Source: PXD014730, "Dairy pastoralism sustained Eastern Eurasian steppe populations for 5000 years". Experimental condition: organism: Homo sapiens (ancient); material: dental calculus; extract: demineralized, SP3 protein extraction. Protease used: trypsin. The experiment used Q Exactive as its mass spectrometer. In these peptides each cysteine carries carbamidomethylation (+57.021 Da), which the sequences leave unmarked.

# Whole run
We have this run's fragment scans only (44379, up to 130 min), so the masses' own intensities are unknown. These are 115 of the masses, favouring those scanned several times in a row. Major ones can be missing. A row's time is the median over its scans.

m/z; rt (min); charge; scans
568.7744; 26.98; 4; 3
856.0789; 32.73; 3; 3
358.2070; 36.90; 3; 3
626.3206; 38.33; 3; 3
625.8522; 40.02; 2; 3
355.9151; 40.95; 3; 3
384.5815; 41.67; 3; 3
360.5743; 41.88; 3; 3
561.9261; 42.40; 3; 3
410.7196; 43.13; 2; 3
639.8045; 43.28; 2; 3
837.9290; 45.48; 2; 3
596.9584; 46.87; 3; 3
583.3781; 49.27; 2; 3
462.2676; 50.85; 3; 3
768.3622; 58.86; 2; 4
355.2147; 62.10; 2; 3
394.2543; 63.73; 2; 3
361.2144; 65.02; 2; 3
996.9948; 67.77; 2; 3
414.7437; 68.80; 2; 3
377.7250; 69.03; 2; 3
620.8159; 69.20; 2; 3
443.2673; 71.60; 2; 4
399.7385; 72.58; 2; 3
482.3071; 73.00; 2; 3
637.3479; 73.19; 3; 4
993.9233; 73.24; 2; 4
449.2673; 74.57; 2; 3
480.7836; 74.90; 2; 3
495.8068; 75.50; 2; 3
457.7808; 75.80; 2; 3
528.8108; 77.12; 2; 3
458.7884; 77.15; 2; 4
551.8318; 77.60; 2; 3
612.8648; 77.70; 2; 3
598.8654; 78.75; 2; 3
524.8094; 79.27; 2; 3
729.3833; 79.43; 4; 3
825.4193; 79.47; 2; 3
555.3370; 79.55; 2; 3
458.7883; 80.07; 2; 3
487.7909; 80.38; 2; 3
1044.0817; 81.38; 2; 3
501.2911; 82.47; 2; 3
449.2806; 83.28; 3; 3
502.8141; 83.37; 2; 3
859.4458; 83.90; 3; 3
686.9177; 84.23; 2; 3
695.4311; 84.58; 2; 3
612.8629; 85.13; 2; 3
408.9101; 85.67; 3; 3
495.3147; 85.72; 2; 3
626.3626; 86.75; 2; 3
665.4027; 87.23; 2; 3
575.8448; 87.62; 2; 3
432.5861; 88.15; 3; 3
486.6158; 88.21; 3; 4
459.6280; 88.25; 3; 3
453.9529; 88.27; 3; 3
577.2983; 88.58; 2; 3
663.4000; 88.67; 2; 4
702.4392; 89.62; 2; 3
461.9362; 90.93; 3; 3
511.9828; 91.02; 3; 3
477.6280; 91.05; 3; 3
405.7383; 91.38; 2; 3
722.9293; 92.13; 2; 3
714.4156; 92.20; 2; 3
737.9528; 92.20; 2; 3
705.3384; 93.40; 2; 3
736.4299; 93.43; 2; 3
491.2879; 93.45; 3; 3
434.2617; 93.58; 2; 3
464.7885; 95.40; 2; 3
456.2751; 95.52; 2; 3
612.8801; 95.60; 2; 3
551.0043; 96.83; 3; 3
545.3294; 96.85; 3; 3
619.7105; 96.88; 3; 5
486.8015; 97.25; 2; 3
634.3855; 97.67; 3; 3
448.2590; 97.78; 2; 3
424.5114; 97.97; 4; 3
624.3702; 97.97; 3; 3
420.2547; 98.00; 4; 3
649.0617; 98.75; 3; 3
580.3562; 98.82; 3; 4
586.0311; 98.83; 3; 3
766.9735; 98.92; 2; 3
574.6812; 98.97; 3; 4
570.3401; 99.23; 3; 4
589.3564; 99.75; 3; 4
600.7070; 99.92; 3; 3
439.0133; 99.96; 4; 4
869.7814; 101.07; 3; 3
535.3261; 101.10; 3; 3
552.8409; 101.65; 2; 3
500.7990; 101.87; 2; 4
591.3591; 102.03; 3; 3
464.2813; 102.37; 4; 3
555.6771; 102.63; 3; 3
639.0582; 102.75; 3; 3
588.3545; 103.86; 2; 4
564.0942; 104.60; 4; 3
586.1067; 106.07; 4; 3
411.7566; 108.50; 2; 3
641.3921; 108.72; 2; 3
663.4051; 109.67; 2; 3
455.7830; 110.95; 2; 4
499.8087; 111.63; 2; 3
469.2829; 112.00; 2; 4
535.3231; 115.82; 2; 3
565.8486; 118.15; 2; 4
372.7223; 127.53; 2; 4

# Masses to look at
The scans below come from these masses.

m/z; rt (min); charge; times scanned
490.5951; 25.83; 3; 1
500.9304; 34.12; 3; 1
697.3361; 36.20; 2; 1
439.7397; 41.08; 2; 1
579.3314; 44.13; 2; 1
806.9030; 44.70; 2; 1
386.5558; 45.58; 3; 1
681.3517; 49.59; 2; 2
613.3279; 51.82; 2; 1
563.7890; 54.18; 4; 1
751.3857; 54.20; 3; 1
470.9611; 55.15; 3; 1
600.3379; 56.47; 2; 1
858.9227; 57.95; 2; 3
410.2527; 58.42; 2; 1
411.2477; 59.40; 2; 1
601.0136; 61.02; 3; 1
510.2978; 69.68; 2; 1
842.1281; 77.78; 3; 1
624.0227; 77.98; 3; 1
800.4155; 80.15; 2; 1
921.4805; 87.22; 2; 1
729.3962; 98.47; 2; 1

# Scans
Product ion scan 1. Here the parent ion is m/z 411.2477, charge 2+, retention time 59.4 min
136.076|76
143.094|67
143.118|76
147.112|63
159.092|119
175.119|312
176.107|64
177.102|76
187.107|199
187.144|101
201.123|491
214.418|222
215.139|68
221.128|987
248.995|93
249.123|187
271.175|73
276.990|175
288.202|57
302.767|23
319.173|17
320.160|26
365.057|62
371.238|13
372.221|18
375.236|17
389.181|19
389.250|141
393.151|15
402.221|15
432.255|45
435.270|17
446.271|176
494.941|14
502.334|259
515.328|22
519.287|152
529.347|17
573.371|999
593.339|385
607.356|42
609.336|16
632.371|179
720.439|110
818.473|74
Putative peptide: TFALTLR (very strong)
Fragment annotation: 175.12 (y1) | 187.14 (int. LT-CO) | 215.14 (int. LT) | 221.13 (a2) | 249.12 (b2) | 271.18 (y2-NH3) | 288.20 (y2) | 320.16 (b3) | 371.24 (y3-H2O) | 372.22 (y3-NH3) | 389.25 (y3) | 502.33 (y4) | 573.37 (y5) | 720.44 (y6)

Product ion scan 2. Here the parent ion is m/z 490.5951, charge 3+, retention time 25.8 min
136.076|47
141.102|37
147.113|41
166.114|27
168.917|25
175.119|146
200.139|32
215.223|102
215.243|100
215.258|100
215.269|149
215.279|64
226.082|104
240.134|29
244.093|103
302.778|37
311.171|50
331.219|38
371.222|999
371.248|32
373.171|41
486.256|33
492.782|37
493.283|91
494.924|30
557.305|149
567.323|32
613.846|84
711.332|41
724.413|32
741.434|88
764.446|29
Putative peptide: ENIEKDPALERR (very strong)
Fragment annotation: 166.11 (y2++) | 175.12 (y1) | 226.08 (b2-H2O) | 244.09 (b2) | 331.22 (y2) | 371.22 (y6++) | 373.17 (int. EKD) | 486.26 (int. IEKD) | 492.78 (y8++) | 557.31 (y9++) | 567.32 (int. PALER) | 613.85 (y10++) | 711.33 (b6-H2O) | 724.41 (y6-NH3) | 741.43 (y6)

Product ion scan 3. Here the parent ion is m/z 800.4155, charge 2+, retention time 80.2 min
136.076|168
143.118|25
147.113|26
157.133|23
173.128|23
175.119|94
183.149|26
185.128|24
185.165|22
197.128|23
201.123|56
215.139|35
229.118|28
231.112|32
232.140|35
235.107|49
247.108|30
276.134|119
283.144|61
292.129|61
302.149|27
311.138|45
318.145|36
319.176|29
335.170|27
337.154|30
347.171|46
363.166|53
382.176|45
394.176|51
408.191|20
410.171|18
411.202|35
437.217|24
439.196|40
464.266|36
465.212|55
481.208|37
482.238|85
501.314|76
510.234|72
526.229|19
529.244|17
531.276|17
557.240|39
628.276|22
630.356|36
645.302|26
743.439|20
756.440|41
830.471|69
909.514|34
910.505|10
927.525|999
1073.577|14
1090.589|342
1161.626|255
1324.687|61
Putative peptide: GAFYAYPSIEGLVGR (very strong)
Fragment annotation: 136.08 (Imm-Y) | 173.13 (int. SI-CO) | 175.12 (y1) | 201.12 (int. SI) | 232.14 (y2) | 235.11 (int. YA) | 276.13 (b3) | 283.14 (int. FY-CO) | 311.14 (int. FY) | 382.18 (int. AFY) | 411.20 (a4) | 439.20 (b4) | 464.27 (y9++) | 482.24 (a5) | 501.31 (y5) | 510.23 (b5) | 630.36 (y6) | 743.44 (y7) | 830.47 (y8) | 909.51 (y9-H2O) | 910.51 (y9-NH3) | 927.53 (y9) | 1090.59 (y10) | 1161.63 (y11) | 1324.69 (y12)

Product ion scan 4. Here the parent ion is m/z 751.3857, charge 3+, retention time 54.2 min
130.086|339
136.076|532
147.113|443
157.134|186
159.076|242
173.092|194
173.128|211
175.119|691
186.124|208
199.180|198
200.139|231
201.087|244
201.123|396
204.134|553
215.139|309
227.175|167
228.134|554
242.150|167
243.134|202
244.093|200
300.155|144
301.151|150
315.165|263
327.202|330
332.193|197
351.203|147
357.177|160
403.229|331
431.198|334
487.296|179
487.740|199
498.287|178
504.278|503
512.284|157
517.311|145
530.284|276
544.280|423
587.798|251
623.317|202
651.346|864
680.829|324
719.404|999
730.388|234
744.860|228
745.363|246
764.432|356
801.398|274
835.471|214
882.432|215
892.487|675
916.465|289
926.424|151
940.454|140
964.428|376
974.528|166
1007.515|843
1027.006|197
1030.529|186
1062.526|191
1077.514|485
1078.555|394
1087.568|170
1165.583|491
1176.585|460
Putative peptide: KAGM(ox)ERGDLLSAN(deam)GAIFTAQGK (very strong)
Fragment annotation: 130.09 (y1-NH3) | 147.11 (y1) | 159.08 (int. SA) | 173.09 (int. TA) | 173.13 (int. LS-CO) | 186.12 (y2-H2O) | 199.18 (int. LL-CO) | 200.14 (b2) | 201.12 (int. LS) | 204.13 (y2) | 227.18 (int. LL) | 242.15 (int. GAI) | 244.09 (int. AN(deam)G) | 301.15 (int. TAQ) | 315.17 (y3-NH3) | 332.19 (y3) | 357.18 (int. N(deam)GAI) | 403.23 (y4) | 431.20 (b8++) | 487.74 (b9++) | 504.28 (y5) | 544.28 (b10++) | 587.80 (b11++) | 623.32 (b12++) | 651.35 (y6) | 680.83 (b13++) | 744.86 (b15++) | 745.36 (b15++ 13C) | 764.43 (y7) | 801.40 (b16++) | 835.47 (y8) | 892.49 (y9) | 916.47 (b18-H2O++) | 1007.52 (y10) | 1027.01 (y20++) | 1030.53 (y21-CH4SO++) | 1062.53 (y21++) | 1078.56 (y11) | 1087.57 (b10) | 1165.58 (y12)

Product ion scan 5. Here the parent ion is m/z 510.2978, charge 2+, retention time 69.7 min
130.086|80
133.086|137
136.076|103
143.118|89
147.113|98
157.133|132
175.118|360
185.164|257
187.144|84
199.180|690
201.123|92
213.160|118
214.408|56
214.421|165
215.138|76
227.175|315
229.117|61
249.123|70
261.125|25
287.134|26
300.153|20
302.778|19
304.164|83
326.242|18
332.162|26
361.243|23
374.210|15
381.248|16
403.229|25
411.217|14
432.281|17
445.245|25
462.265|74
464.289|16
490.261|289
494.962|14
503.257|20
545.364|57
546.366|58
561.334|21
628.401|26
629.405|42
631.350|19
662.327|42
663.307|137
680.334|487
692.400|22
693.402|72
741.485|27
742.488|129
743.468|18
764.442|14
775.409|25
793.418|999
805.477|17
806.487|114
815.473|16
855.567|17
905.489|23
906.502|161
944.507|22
Putative peptide: LLLW(kyn)SVER (strong)
Fragment annotation: 175.12 (y1) | 199.18 (a2) | 201.12 (int. VE-CO) | 227.18 (b2) | 229.12 (int. VE) | 287.13 (y2-NH3) | 304.16 (y2) | 403.23 (y3) | 445.25 (y7-NH3++) | 490.26 (y4) | 662.33 (y5-H2O) | 663.31 (y5-NH3) | 680.33 (y5) | 775.41 (y6-H2O) | 793.42 (y6) | 906.50 (y7)

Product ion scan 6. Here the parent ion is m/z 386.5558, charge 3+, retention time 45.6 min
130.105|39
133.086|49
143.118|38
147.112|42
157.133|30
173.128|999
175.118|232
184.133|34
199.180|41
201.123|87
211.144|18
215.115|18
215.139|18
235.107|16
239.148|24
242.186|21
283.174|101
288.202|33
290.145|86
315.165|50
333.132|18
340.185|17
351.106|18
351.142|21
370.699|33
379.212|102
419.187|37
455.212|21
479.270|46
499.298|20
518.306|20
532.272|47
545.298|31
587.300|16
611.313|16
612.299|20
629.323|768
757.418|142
Putative peptide: SISIKPLEDR (very strong)
Fragment annotation: 173.13 (a2) | 175.12 (y1) | 201.12 (b2) | 211.14 (int. PL) | 242.19 (int. IK) | 290.15 (y2) | 315.17 (y5++) | 340.19 (int. PLE) | 370.70 (y6-NH3++) | 379.21 (y6++) | 419.19 (y3) | 455.21 (int. PLED) | 479.27 (y8++) | 532.27 (y4) | 611.31 (y5-H2O) | 612.30 (y5-NH3) | 629.32 (y5) | 757.42 (y6)

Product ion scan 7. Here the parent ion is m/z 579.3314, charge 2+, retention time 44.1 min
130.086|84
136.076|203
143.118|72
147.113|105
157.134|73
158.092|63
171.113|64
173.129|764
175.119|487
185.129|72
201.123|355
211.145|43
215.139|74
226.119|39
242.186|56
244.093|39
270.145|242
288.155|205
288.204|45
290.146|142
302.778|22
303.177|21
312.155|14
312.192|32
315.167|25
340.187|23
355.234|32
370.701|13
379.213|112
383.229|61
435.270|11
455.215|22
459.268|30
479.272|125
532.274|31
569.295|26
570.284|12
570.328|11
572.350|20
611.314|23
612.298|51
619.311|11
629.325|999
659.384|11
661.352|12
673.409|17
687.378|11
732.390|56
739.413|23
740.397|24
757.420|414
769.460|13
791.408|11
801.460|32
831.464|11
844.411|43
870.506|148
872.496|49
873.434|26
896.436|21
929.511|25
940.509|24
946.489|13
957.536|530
The same neutral mass as scan 6, at another charge. Recurring here: scan 6's y1, y2, y4, y5, y5++, y6, y6++ and y8++.
Putative peptide: SISIKPLEDR (very strong)
Fragment annotation: 158.09 (y1-NH3) | 173.13 (a2) | 175.12 (y1) | 201.12 (b2) | 211.15 (int. PL) | 242.19 (int. IK) | 270.15 (b3-H2O) | 288.16 (b3) | 290.15 (y2) | 315.17 (y5++) | 340.19 (int. PLE) | 370.70 (y6-NH3++) | 379.21 (y6++) | 383.23 (b4-H2O) | 455.22 (int. PLED) | 479.27 (y8++) | 532.27 (y4) | 570.33 (prec-H2O++) | 611.31 (y5-H2O) | 612.30 (y5-NH3) | 629.33 (y5) | 739.41 (y6-H2O) | 740.40 (y6-NH3) | 757.42 (y6) | 870.51 (y7) | 940.51 (y8-NH3) | 957.54 (y8)

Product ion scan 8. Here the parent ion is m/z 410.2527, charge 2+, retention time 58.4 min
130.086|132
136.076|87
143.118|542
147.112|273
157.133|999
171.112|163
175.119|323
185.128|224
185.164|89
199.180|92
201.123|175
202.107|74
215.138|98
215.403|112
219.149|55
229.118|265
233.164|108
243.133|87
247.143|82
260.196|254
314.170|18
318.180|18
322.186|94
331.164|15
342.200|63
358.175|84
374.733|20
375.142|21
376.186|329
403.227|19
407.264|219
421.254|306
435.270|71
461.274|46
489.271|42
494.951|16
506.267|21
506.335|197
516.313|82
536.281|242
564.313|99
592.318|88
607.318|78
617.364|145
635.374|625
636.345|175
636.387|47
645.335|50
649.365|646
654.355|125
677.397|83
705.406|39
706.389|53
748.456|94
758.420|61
Putative peptide: ALEVFIK (strong)
Fragment annotation: 130.09 (y1-NH3) | 147.11 (y1) | 157.13 (a2) | 185.13 (b2) | 260.20 (y2) | 314.17 (b3) | 342.20 (int. LEV) | 358.18 (int. EVF-H2O) | 374.73 (y6++) | 376.19 (int. EVF) | 407.26 (y3) | 489.27 (int. LEVF) | 506.34 (y4) | 617.36 (y5-H2O) | 635.37 (y5) | 748.46 (y6)

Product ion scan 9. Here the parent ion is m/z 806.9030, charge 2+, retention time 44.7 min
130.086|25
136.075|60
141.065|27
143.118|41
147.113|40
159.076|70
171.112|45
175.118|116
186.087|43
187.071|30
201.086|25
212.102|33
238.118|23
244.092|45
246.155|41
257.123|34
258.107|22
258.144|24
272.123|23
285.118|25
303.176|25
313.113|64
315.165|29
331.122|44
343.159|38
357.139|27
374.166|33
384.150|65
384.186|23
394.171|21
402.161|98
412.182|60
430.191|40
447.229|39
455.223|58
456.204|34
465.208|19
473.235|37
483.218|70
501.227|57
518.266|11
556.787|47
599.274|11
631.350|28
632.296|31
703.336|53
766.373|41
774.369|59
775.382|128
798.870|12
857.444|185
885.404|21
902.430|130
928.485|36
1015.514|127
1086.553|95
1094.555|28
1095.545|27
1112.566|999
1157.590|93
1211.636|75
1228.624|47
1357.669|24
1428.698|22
Putative peptide: ASGN(deam)AVPSAPELAGGTGR (very strong)
Fragment annotation: 141.07 (b2-H2O) | 143.12 (int. AV-CO) | 159.08 (b2) | 171.11 (int. AV) | 175.12 (y1) | 186.09 (int. AGG) | 187.07 (int. N(deam)A) | 244.09 (int. GN(deam)A) | 313.11 (b4-H2O) | 331.12 (b4) | 343.16 (int. GN(deam)AV) | 374.17 (a5) | 384.15 (b5-H2O) | 402.16 (b5) | 447.23 (y5) | 473.24 (a6) | 483.22 (b6-H2O) | 501.23 (b6) | 518.27 (y6) | 556.79 (y12++) | 631.35 (y7) | 857.44 (y9) | 928.49 (y10) | 1015.51 (y11) | 1094.56 (y12-H2O) | 1112.57 (y12) | 1211.64 (y13)

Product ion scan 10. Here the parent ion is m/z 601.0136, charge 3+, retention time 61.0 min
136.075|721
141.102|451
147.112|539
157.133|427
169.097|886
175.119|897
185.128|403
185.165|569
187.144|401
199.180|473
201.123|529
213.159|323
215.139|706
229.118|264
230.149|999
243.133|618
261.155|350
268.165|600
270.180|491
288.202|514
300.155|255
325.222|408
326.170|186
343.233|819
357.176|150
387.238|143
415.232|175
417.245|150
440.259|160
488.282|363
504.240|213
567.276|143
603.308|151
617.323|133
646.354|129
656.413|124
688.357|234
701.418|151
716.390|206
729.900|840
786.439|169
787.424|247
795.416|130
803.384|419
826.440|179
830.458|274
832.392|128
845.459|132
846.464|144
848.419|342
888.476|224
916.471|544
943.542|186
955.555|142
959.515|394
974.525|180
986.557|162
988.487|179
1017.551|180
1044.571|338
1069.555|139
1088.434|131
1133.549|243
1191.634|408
Putative peptide: TKIPAVFKIDALNENK (very strong)
Fragment annotation: 147.11 (y1) | 230.15 (b2) | 261.16 (y2) | 268.17 (int. PAV) | 300.16 (int. IDA) | 325.22 (b3-H2O) | 343.23 (b3) | 357.18 (int. LNE) | 415.23 (int. PAVF) | 504.24 (y4) | 617.32 (y5) | 656.41 (int. PAVFKI) | 688.36 (y6) | 729.90 (y13++) | 786.44 (y14++) | 803.38 (y7) | 916.47 (y8) | 1044.57 (y9) | 1191.63 (y10)

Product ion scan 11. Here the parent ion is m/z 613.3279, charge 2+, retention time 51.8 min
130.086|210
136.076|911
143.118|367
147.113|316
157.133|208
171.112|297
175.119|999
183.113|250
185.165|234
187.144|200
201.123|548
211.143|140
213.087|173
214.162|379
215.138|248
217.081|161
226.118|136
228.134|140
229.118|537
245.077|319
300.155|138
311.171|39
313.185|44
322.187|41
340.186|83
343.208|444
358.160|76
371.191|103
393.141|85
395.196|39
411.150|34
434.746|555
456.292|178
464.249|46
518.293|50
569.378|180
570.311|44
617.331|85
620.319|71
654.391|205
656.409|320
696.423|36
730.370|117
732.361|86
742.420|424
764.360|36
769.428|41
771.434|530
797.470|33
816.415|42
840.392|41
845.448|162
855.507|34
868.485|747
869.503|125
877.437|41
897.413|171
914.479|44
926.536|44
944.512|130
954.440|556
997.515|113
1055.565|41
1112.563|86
Putative peptide: LDEPN(deam)SLLPAR (very strong)
Fragment annotation: 175.12 (y1) | 201.12 (a2) | 229.12 (b2) | 343.21 (y3) | 358.16 (b3) | 434.75 (y8++) | 456.29 (y4) | 569.38 (y5) | 656.41 (y6) | 771.43 (y7) | 868.49 (y8) | 1112.56 (y10)

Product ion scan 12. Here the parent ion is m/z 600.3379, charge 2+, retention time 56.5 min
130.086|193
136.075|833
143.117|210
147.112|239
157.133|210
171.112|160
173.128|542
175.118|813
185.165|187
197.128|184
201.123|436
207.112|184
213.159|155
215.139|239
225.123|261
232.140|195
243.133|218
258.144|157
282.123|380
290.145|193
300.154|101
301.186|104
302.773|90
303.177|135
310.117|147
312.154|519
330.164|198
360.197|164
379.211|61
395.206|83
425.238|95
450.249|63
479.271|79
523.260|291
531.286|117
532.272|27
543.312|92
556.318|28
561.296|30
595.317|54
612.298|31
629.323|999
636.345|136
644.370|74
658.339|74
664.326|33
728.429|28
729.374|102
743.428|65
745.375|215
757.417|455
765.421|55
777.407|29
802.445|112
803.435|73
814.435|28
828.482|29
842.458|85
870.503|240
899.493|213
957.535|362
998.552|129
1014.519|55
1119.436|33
Compared with scan 7, this peptide measures about 42.01 Da heavier. Recurring here: that scan's y2, y4, y5, y6, y6++, y7, y8 and y8++. Moved by the same mass: scan 7's b2 to 243.13, b3 to 330.16.
Putative peptide: (ac)-SISIKPLEDR (very strong)
Fragment annotation: 175.12 (y1) | 215.14 (a2) | 225.12 (b2-H2O) | 243.13 (b2) | 290.15 (y2) | 312.15 (b3-H2O) | 330.16 (b3) | 379.21 (y6++) | 425.24 (b4-H2O) | 479.27 (y8++) | 532.27 (y4) | 612.30 (y5-NH3) | 629.32 (y5) | 757.42 (y6) | 870.50 (y7) | 957.54 (y8)

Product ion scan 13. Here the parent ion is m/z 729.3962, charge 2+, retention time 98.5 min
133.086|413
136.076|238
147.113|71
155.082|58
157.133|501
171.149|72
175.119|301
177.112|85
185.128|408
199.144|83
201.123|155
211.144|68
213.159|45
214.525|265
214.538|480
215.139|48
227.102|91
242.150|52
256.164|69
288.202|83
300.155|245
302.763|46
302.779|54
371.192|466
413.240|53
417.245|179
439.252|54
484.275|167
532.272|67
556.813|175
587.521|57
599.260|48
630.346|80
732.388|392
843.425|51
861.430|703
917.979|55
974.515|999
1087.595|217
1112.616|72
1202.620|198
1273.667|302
Putative peptide: ALADILESIDELR (very strong)
Fragment annotation: 157.13 (a2) | 175.12 (y1) | 185.13 (b2) | 201.12 (int. SI) | 256.16 (b3) | 288.20 (y2) | 300.16 (int. LAD) | 371.19 (b4) | 413.24 (int. LADI) | 417.25 (y3) | 484.28 (b5) | 532.27 (y4) | 732.39 (y6) | 843.43 (y7-H2O) | 861.43 (y7) | 974.52 (y8) | 1087.60 (y9) | 1202.62 (y10) | 1273.67 (y11)

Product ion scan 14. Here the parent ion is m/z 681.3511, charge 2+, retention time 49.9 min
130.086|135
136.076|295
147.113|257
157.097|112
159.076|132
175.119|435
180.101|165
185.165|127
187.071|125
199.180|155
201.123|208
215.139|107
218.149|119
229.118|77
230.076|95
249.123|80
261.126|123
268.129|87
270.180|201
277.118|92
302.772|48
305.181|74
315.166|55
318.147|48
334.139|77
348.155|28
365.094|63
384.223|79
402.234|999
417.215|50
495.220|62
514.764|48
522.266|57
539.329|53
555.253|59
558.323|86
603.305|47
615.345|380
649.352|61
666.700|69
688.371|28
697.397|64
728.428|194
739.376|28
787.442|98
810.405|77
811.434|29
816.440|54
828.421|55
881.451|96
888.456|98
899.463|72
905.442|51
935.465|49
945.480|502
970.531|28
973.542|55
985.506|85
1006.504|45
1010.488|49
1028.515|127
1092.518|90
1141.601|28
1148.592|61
Putative peptide: GVLM(ox)GCIGGVPSAK (very strong)
Fragment annotation: 130.09 (y1-NH3) | 147.11 (y1) | 157.10 (b2) | 159.08 (int. SA) | 201.12 (y2-NH3) | 218.15 (y2) | 261.13 (int. LM(ox)) | 270.18 (b3) | 305.18 (y3) | 318.15 (int. LM(ox)G) | 365.09 (int. M(ox)GC) | 384.22 (y4-H2O) | 402.23 (y4) | 417.22 (b4) | 558.32 (y6) | 603.31 (y12++) | 615.35 (y7) | 649.35 (prec-CH4SO++) | 728.43 (y8) | 888.46 (y9) | 945.48 (y10) | 1028.52 (y11-CH4SO) | 1092.52 (y11) | 1141.60 (y12-CH4SO)

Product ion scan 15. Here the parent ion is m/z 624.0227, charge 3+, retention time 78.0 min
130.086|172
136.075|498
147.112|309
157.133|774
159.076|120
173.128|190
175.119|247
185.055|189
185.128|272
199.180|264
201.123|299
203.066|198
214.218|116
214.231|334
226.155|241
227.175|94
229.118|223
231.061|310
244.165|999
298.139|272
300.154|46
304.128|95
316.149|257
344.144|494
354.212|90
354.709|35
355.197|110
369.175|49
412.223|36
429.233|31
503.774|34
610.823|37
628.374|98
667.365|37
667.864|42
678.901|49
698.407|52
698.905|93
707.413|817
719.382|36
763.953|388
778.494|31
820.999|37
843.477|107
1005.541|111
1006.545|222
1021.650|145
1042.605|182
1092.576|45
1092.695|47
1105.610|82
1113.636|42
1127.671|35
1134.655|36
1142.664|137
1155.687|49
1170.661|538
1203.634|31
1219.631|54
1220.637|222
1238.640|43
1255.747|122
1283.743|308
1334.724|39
Putative peptide: DDIIGTYAGLRPLLQPK (very strong)
Fragment annotation: 130.09 (y1-NH3) | 136.08 (Imm-Y) | 147.11 (y1) | 159.08 (int. GT) | 199.18 (int. II-CO) | 201.12 (int. DI-CO) | 203.07 (a2) | 226.16 (y2-H2O) | 227.18 (int. II) | 229.12 (int. DI) | 231.06 (b2) | 244.17 (y2) | 316.15 (a3) | 344.14 (b3) | 354.21 (y3-H2O) | 355.20 (y3-NH3) | 628.37 (y11++) | 678.90 (y12++) | 698.41 (y13-H2O++) | 698.91 (y13-NH3++) | 707.41 (y13++) | 763.95 (y14++) | 1021.65 (y9) | 1092.70 (y10) | 1255.75 (y11)

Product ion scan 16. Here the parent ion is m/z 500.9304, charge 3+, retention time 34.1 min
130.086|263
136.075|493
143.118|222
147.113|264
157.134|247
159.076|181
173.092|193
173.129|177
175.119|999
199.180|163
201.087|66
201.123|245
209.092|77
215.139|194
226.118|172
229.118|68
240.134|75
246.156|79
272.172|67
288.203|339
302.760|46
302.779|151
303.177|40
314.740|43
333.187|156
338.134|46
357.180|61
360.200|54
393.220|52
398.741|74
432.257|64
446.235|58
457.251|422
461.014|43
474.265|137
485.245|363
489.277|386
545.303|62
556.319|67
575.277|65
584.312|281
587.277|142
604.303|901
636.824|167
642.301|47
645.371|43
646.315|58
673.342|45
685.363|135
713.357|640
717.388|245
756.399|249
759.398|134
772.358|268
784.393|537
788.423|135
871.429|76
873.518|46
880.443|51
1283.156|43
Putative peptide: RAAGEVEAIDGVTGR (very strong)
Fragment annotation: 159.08 (int. TG) | 173.09 (int. EA-CO) | 173.13 (int. VT-CO) | 175.12 (y1) | 201.09 (int. EA) | 201.12 (int. VT) | 229.12 (int. EV) | 333.19 (y3) | 357.18 (b7++) | 432.26 (y4) | 457.25 (a5) | 485.25 (b5) | 489.28 (y5) | 556.32 (a6) | 584.31 (b6) | 587.28 (y6-NH3) | 604.30 (y6) | 685.36 (a7) | 713.36 (b7) | 717.39 (y7) | 756.40 (a8) | 784.39 (b8) | 788.42 (y8) | 880.44 (b9-NH3)

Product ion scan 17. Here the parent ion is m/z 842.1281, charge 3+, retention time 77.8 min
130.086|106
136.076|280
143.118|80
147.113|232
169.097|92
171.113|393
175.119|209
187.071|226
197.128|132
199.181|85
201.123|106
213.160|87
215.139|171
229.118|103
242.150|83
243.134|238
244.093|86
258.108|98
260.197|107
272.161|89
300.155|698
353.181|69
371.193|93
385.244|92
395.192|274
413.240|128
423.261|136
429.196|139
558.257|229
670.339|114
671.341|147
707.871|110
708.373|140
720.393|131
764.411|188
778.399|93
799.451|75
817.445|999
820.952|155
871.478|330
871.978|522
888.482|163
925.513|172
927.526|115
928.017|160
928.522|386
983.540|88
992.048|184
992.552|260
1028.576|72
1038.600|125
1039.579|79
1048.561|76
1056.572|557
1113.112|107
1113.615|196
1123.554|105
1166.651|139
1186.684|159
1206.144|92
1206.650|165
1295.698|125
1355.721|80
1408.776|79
Putative peptide: unassigned

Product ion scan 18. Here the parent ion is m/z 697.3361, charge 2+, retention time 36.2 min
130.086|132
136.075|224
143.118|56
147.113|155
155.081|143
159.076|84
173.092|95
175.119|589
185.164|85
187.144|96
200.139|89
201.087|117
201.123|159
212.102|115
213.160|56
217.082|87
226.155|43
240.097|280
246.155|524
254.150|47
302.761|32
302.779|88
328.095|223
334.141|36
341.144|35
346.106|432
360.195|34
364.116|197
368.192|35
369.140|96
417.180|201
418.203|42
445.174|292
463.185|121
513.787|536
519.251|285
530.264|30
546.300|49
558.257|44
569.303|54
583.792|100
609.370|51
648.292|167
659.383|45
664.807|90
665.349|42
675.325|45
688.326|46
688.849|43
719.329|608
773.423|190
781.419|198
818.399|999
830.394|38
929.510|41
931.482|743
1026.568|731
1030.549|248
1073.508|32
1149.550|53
Putative peptide: ESM(ox)VIVAEGATDR (very strong)
Fragment annotation: 155.08 (int. AT-H2O) | 173.09 (int. AT) | 175.12 (y1) | 185.16 (int. VI-CO) | 201.09 (int. AE) | 213.16 (int. VI) | 217.08 (b2) | 334.14 (int. SM(ox)V) | 346.11 (b3-H2O) | 360.20 (int. M(ox)VI) | 364.12 (b3) | 445.17 (b4-H2O) | 463.19 (b4) | 519.25 (y5) | 558.26 (b5-H2O) | 648.29 (y6) | 688.33 (prec-H2O++) | 719.33 (y7) | 818.40 (y8) | 931.48 (y9) | 1030.55 (y10)

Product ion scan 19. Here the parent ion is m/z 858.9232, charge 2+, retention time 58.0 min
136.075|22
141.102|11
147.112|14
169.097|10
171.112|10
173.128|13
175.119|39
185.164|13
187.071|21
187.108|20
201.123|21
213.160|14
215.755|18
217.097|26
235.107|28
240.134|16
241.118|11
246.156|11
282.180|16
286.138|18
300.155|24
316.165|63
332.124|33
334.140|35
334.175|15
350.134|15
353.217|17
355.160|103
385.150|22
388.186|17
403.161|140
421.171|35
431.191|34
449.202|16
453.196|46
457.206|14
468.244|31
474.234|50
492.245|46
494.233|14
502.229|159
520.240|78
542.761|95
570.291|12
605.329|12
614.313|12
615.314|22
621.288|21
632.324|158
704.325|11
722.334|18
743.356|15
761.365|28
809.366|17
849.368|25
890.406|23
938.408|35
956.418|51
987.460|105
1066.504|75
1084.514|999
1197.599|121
Putative peptide: ADFSVIPPEEPATSEK (very strong)
Fragment annotation: 141.10 (int. PA-CO) | 147.11 (y1) | 169.10 (int. PA) | 185.16 (int. VI-CO) | 187.07 (b2) | 187.11 (int. SV) | 213.16 (int. VI) | 217.10 (int. FS-H2O) | 235.11 (int. FS) | 316.17 (int. FSV-H2O) | 332.12 (int. DFS-H2O) | 334.14 (b3) | 334.18 (int. FSV) | 350.13 (int. DFS) | 403.16 (b4-H2O) | 421.17 (b4) | 449.20 (int. DFSV) | 453.20 (int. PPEE) | 492.25 (a5) | 494.23 (y9++) | 502.23 (b5-H2O) | 520.24 (b5) | 542.76 (y10++) | 614.31 (y6-H2O) | 615.31 (b6-H2O) | 621.29 (int. PPEEPA) | 632.32 (y6) | 743.36 (y7-H2O) | 761.37 (y7) | 890.41 (y8) | 987.46 (y9) | 1066.50 (y10-H2O) | 1084.51 (y10) | 1197.60 (y11)

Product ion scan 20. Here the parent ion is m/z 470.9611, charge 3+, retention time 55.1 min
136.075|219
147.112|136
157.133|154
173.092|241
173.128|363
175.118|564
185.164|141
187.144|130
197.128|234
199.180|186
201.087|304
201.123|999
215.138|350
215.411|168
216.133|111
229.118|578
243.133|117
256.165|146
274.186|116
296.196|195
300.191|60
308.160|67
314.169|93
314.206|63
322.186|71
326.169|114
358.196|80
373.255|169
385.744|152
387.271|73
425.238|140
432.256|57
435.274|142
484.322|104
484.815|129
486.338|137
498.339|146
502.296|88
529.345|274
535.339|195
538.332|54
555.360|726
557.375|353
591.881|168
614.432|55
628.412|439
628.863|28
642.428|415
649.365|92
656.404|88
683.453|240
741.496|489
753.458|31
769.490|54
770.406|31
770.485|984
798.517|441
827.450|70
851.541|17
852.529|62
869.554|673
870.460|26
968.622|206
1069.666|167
Putative peptide: VEITVVSKGPIIR (very strong)
Fragment annotation: 175.12 (y1) | 187.14 (int. IT-CO) | 197.13 (int. IT-H2O) | 201.12 (a2) | 215.14 (int. IT) | 216.13 (int. SK) | 229.12 (b2) | 243.13 (int. EI) | 300.19 (int. TVV) | 314.21 (a3) | 385.74 (y7++) | 425.24 (b4-H2O) | 484.82 (y9++) | 498.34 (y4) | 535.34 (y10++) | 538.33 (y5-NH3) | 555.36 (y5) | 591.88 (y11++) | 656.40 (y12++) | 683.45 (y6) | 753.46 (y7-NH3) | 770.49 (y7) | 851.54 (y8-H2O) | 852.53 (y8-NH3) | 869.55 (y8) | 968.62 (y9) | 1069.67 (y10)

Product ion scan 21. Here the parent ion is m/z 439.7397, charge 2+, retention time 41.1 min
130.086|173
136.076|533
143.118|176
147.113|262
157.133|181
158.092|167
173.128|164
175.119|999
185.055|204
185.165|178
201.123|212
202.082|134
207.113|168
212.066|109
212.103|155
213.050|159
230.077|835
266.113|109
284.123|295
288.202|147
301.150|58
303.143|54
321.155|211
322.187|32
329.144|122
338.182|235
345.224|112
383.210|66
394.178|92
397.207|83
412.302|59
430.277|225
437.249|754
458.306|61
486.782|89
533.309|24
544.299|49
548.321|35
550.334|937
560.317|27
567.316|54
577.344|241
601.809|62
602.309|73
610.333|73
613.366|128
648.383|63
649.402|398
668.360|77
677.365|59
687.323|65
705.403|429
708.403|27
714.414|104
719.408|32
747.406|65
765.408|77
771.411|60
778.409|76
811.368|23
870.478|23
Putative peptide: DNVLVYR (very strong)
Fragment annotation: 136.08 (Imm-Y) | 158.09 (y1-NH3) | 175.12 (y1) | 202.08 (a2) | 212.07 (b2-H2O) | 213.05 (b2-NH3) | 230.08 (b2) | 301.15 (a3) | 321.16 (y2-NH3) | 329.14 (b3) | 338.18 (y2) | 437.25 (y3) | 533.31 (y4-NH3) | 550.33 (y4) | 649.40 (y5)

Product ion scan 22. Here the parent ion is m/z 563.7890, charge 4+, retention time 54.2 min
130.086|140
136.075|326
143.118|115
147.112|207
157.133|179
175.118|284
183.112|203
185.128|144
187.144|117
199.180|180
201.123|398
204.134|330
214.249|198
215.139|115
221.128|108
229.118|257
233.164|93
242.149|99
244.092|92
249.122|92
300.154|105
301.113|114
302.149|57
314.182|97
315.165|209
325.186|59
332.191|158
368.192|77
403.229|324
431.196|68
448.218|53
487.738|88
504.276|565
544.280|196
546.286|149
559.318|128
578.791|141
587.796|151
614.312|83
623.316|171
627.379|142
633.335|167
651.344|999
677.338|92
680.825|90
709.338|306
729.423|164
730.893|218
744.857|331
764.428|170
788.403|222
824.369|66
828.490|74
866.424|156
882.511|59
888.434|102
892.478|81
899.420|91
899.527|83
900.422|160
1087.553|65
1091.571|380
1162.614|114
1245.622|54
Same neutral mass as scan 4, in a different charge state and at about the same time. Shared peaks include scan 4's y1, y2, y3, y4, y5, y6, y7 and y9.
Putative peptide: KAGM(ox)ERGDLLSAN(deam)GAIFTAQGK (very strong)
Fragment annotation: 130.09 (y1-NH3) | 147.11 (y1) | 157.13 (int. AI-CO) | 183.11 (b2-NH3) | 185.13 (int. AI) | 201.12 (int. LS) | 204.13 (y2) | 221.13 (int. FT-CO) | 229.12 (int. DL) | 242.15 (int. GAI) | 244.09 (int. AN(deam)G) | 249.12 (int. FT) | 314.18 (y3-H2O) | 315.17 (y3-NH3) | 332.19 (y3) | 403.23 (y4) | 431.20 (b8++) | 448.22 (int. FTAQ) | 487.74 (b9++) | 504.28 (y5) | 544.28 (b10++) | 578.79 (b11-H2O++) | 587.80 (b11++) | 614.31 (b12-H2O++) | 623.32 (b12++) | 633.34 (y6-H2O) | 651.34 (y6) | 680.83 (b13++) | 709.34 (b14++) | 744.86 (b15++) | 764.43 (y7) | 866.42 (b17-NH3++) | 892.48 (y9) | 1087.55 (b10) | 1245.62 (b12)

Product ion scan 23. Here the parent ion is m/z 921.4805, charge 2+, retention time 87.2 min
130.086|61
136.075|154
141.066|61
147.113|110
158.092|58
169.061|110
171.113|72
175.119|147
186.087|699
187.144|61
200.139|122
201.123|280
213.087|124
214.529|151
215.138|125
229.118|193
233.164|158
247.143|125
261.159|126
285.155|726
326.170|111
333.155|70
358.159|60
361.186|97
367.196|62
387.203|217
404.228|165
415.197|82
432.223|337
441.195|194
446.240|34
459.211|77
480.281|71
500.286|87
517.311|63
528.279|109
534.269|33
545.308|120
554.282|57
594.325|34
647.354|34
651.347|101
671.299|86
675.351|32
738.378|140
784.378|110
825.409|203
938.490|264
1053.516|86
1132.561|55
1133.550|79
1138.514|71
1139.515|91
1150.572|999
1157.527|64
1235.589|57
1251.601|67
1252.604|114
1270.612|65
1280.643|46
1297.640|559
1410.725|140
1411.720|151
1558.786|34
Putative peptide: ANVFIFPDLSSGNIGYK (very strong)
Fragment annotation: 130.09 (y1-NH3) | 136.08 (Imm-Y) | 147.11 (y1) | 158.09 (a2) | 169.06 (b2-NH3) | 171.11 (int. IG) | 186.09 (b2) | 201.12 (int. LS) | 213.09 (int. PD) | 229.12 (int. DL) | 233.16 (int. FI-CO) | 247.14 (int. VF) | 261.16 (int. FI) | 285.16 (b3) | 326.17 (int. PDL) | 361.19 (int. NVF) | 367.20 (y3) | 404.23 (a4) | 415.20 (b4-NH3) | 432.22 (b4) | 480.28 (y4) | 517.31 (a5) | 528.28 (b5-NH3) | 545.31 (b5) | 594.33 (y5) | 651.35 (y6) | 675.35 (b6-NH3) | 738.38 (y7) | 825.41 (y8) | 938.49 (y9) | 1053.52 (y10) | 1132.56 (y11-H2O) | 1133.55 (y11-NH3) | 1150.57 (y11) | 1297.64 (y12) | 1410.73 (y13) | 1411.72 (y13 13C)

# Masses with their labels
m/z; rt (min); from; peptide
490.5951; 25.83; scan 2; ENIEKDPALERR
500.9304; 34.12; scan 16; RAAGEVEAIDGVTGR
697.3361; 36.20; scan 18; ESM(ox)VIVAEGATDR
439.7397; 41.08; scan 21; DNVLVYR
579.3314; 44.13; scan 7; SISIKPLEDR
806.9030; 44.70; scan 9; ASGN(deam)AVPSAPELAGGTGR
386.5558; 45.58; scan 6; SISIKPLEDR
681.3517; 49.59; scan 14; GVLM(ox)GCIGGVPSAK
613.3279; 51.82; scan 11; LDEPN(deam)SLLPAR
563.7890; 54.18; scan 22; KAGM(ox)ERGDLLSAN(deam)GAIFTAQGK
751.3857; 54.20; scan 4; KAGM(ox)ERGDLLSAN(deam)GAIFTAQGK
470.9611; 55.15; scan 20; VEITVVSKGPIIR
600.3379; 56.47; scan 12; (ac)-SISIKPLEDR
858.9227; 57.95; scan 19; ADFSVIPPEEPATSEK
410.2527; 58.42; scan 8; ALEVFIK
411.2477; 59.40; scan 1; TFALTLR
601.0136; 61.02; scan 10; TKIPAVFKIDALNENK
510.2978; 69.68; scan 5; LLLW(kyn)SVER
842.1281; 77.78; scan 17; unassigned
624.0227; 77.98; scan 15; DDIIGTYAGLRPLLQPK
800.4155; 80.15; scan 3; GAFYAYPSIEGLVGR
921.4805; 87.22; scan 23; ANVFIFPDLSSGNIGYK
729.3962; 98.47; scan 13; ALADILESIDELR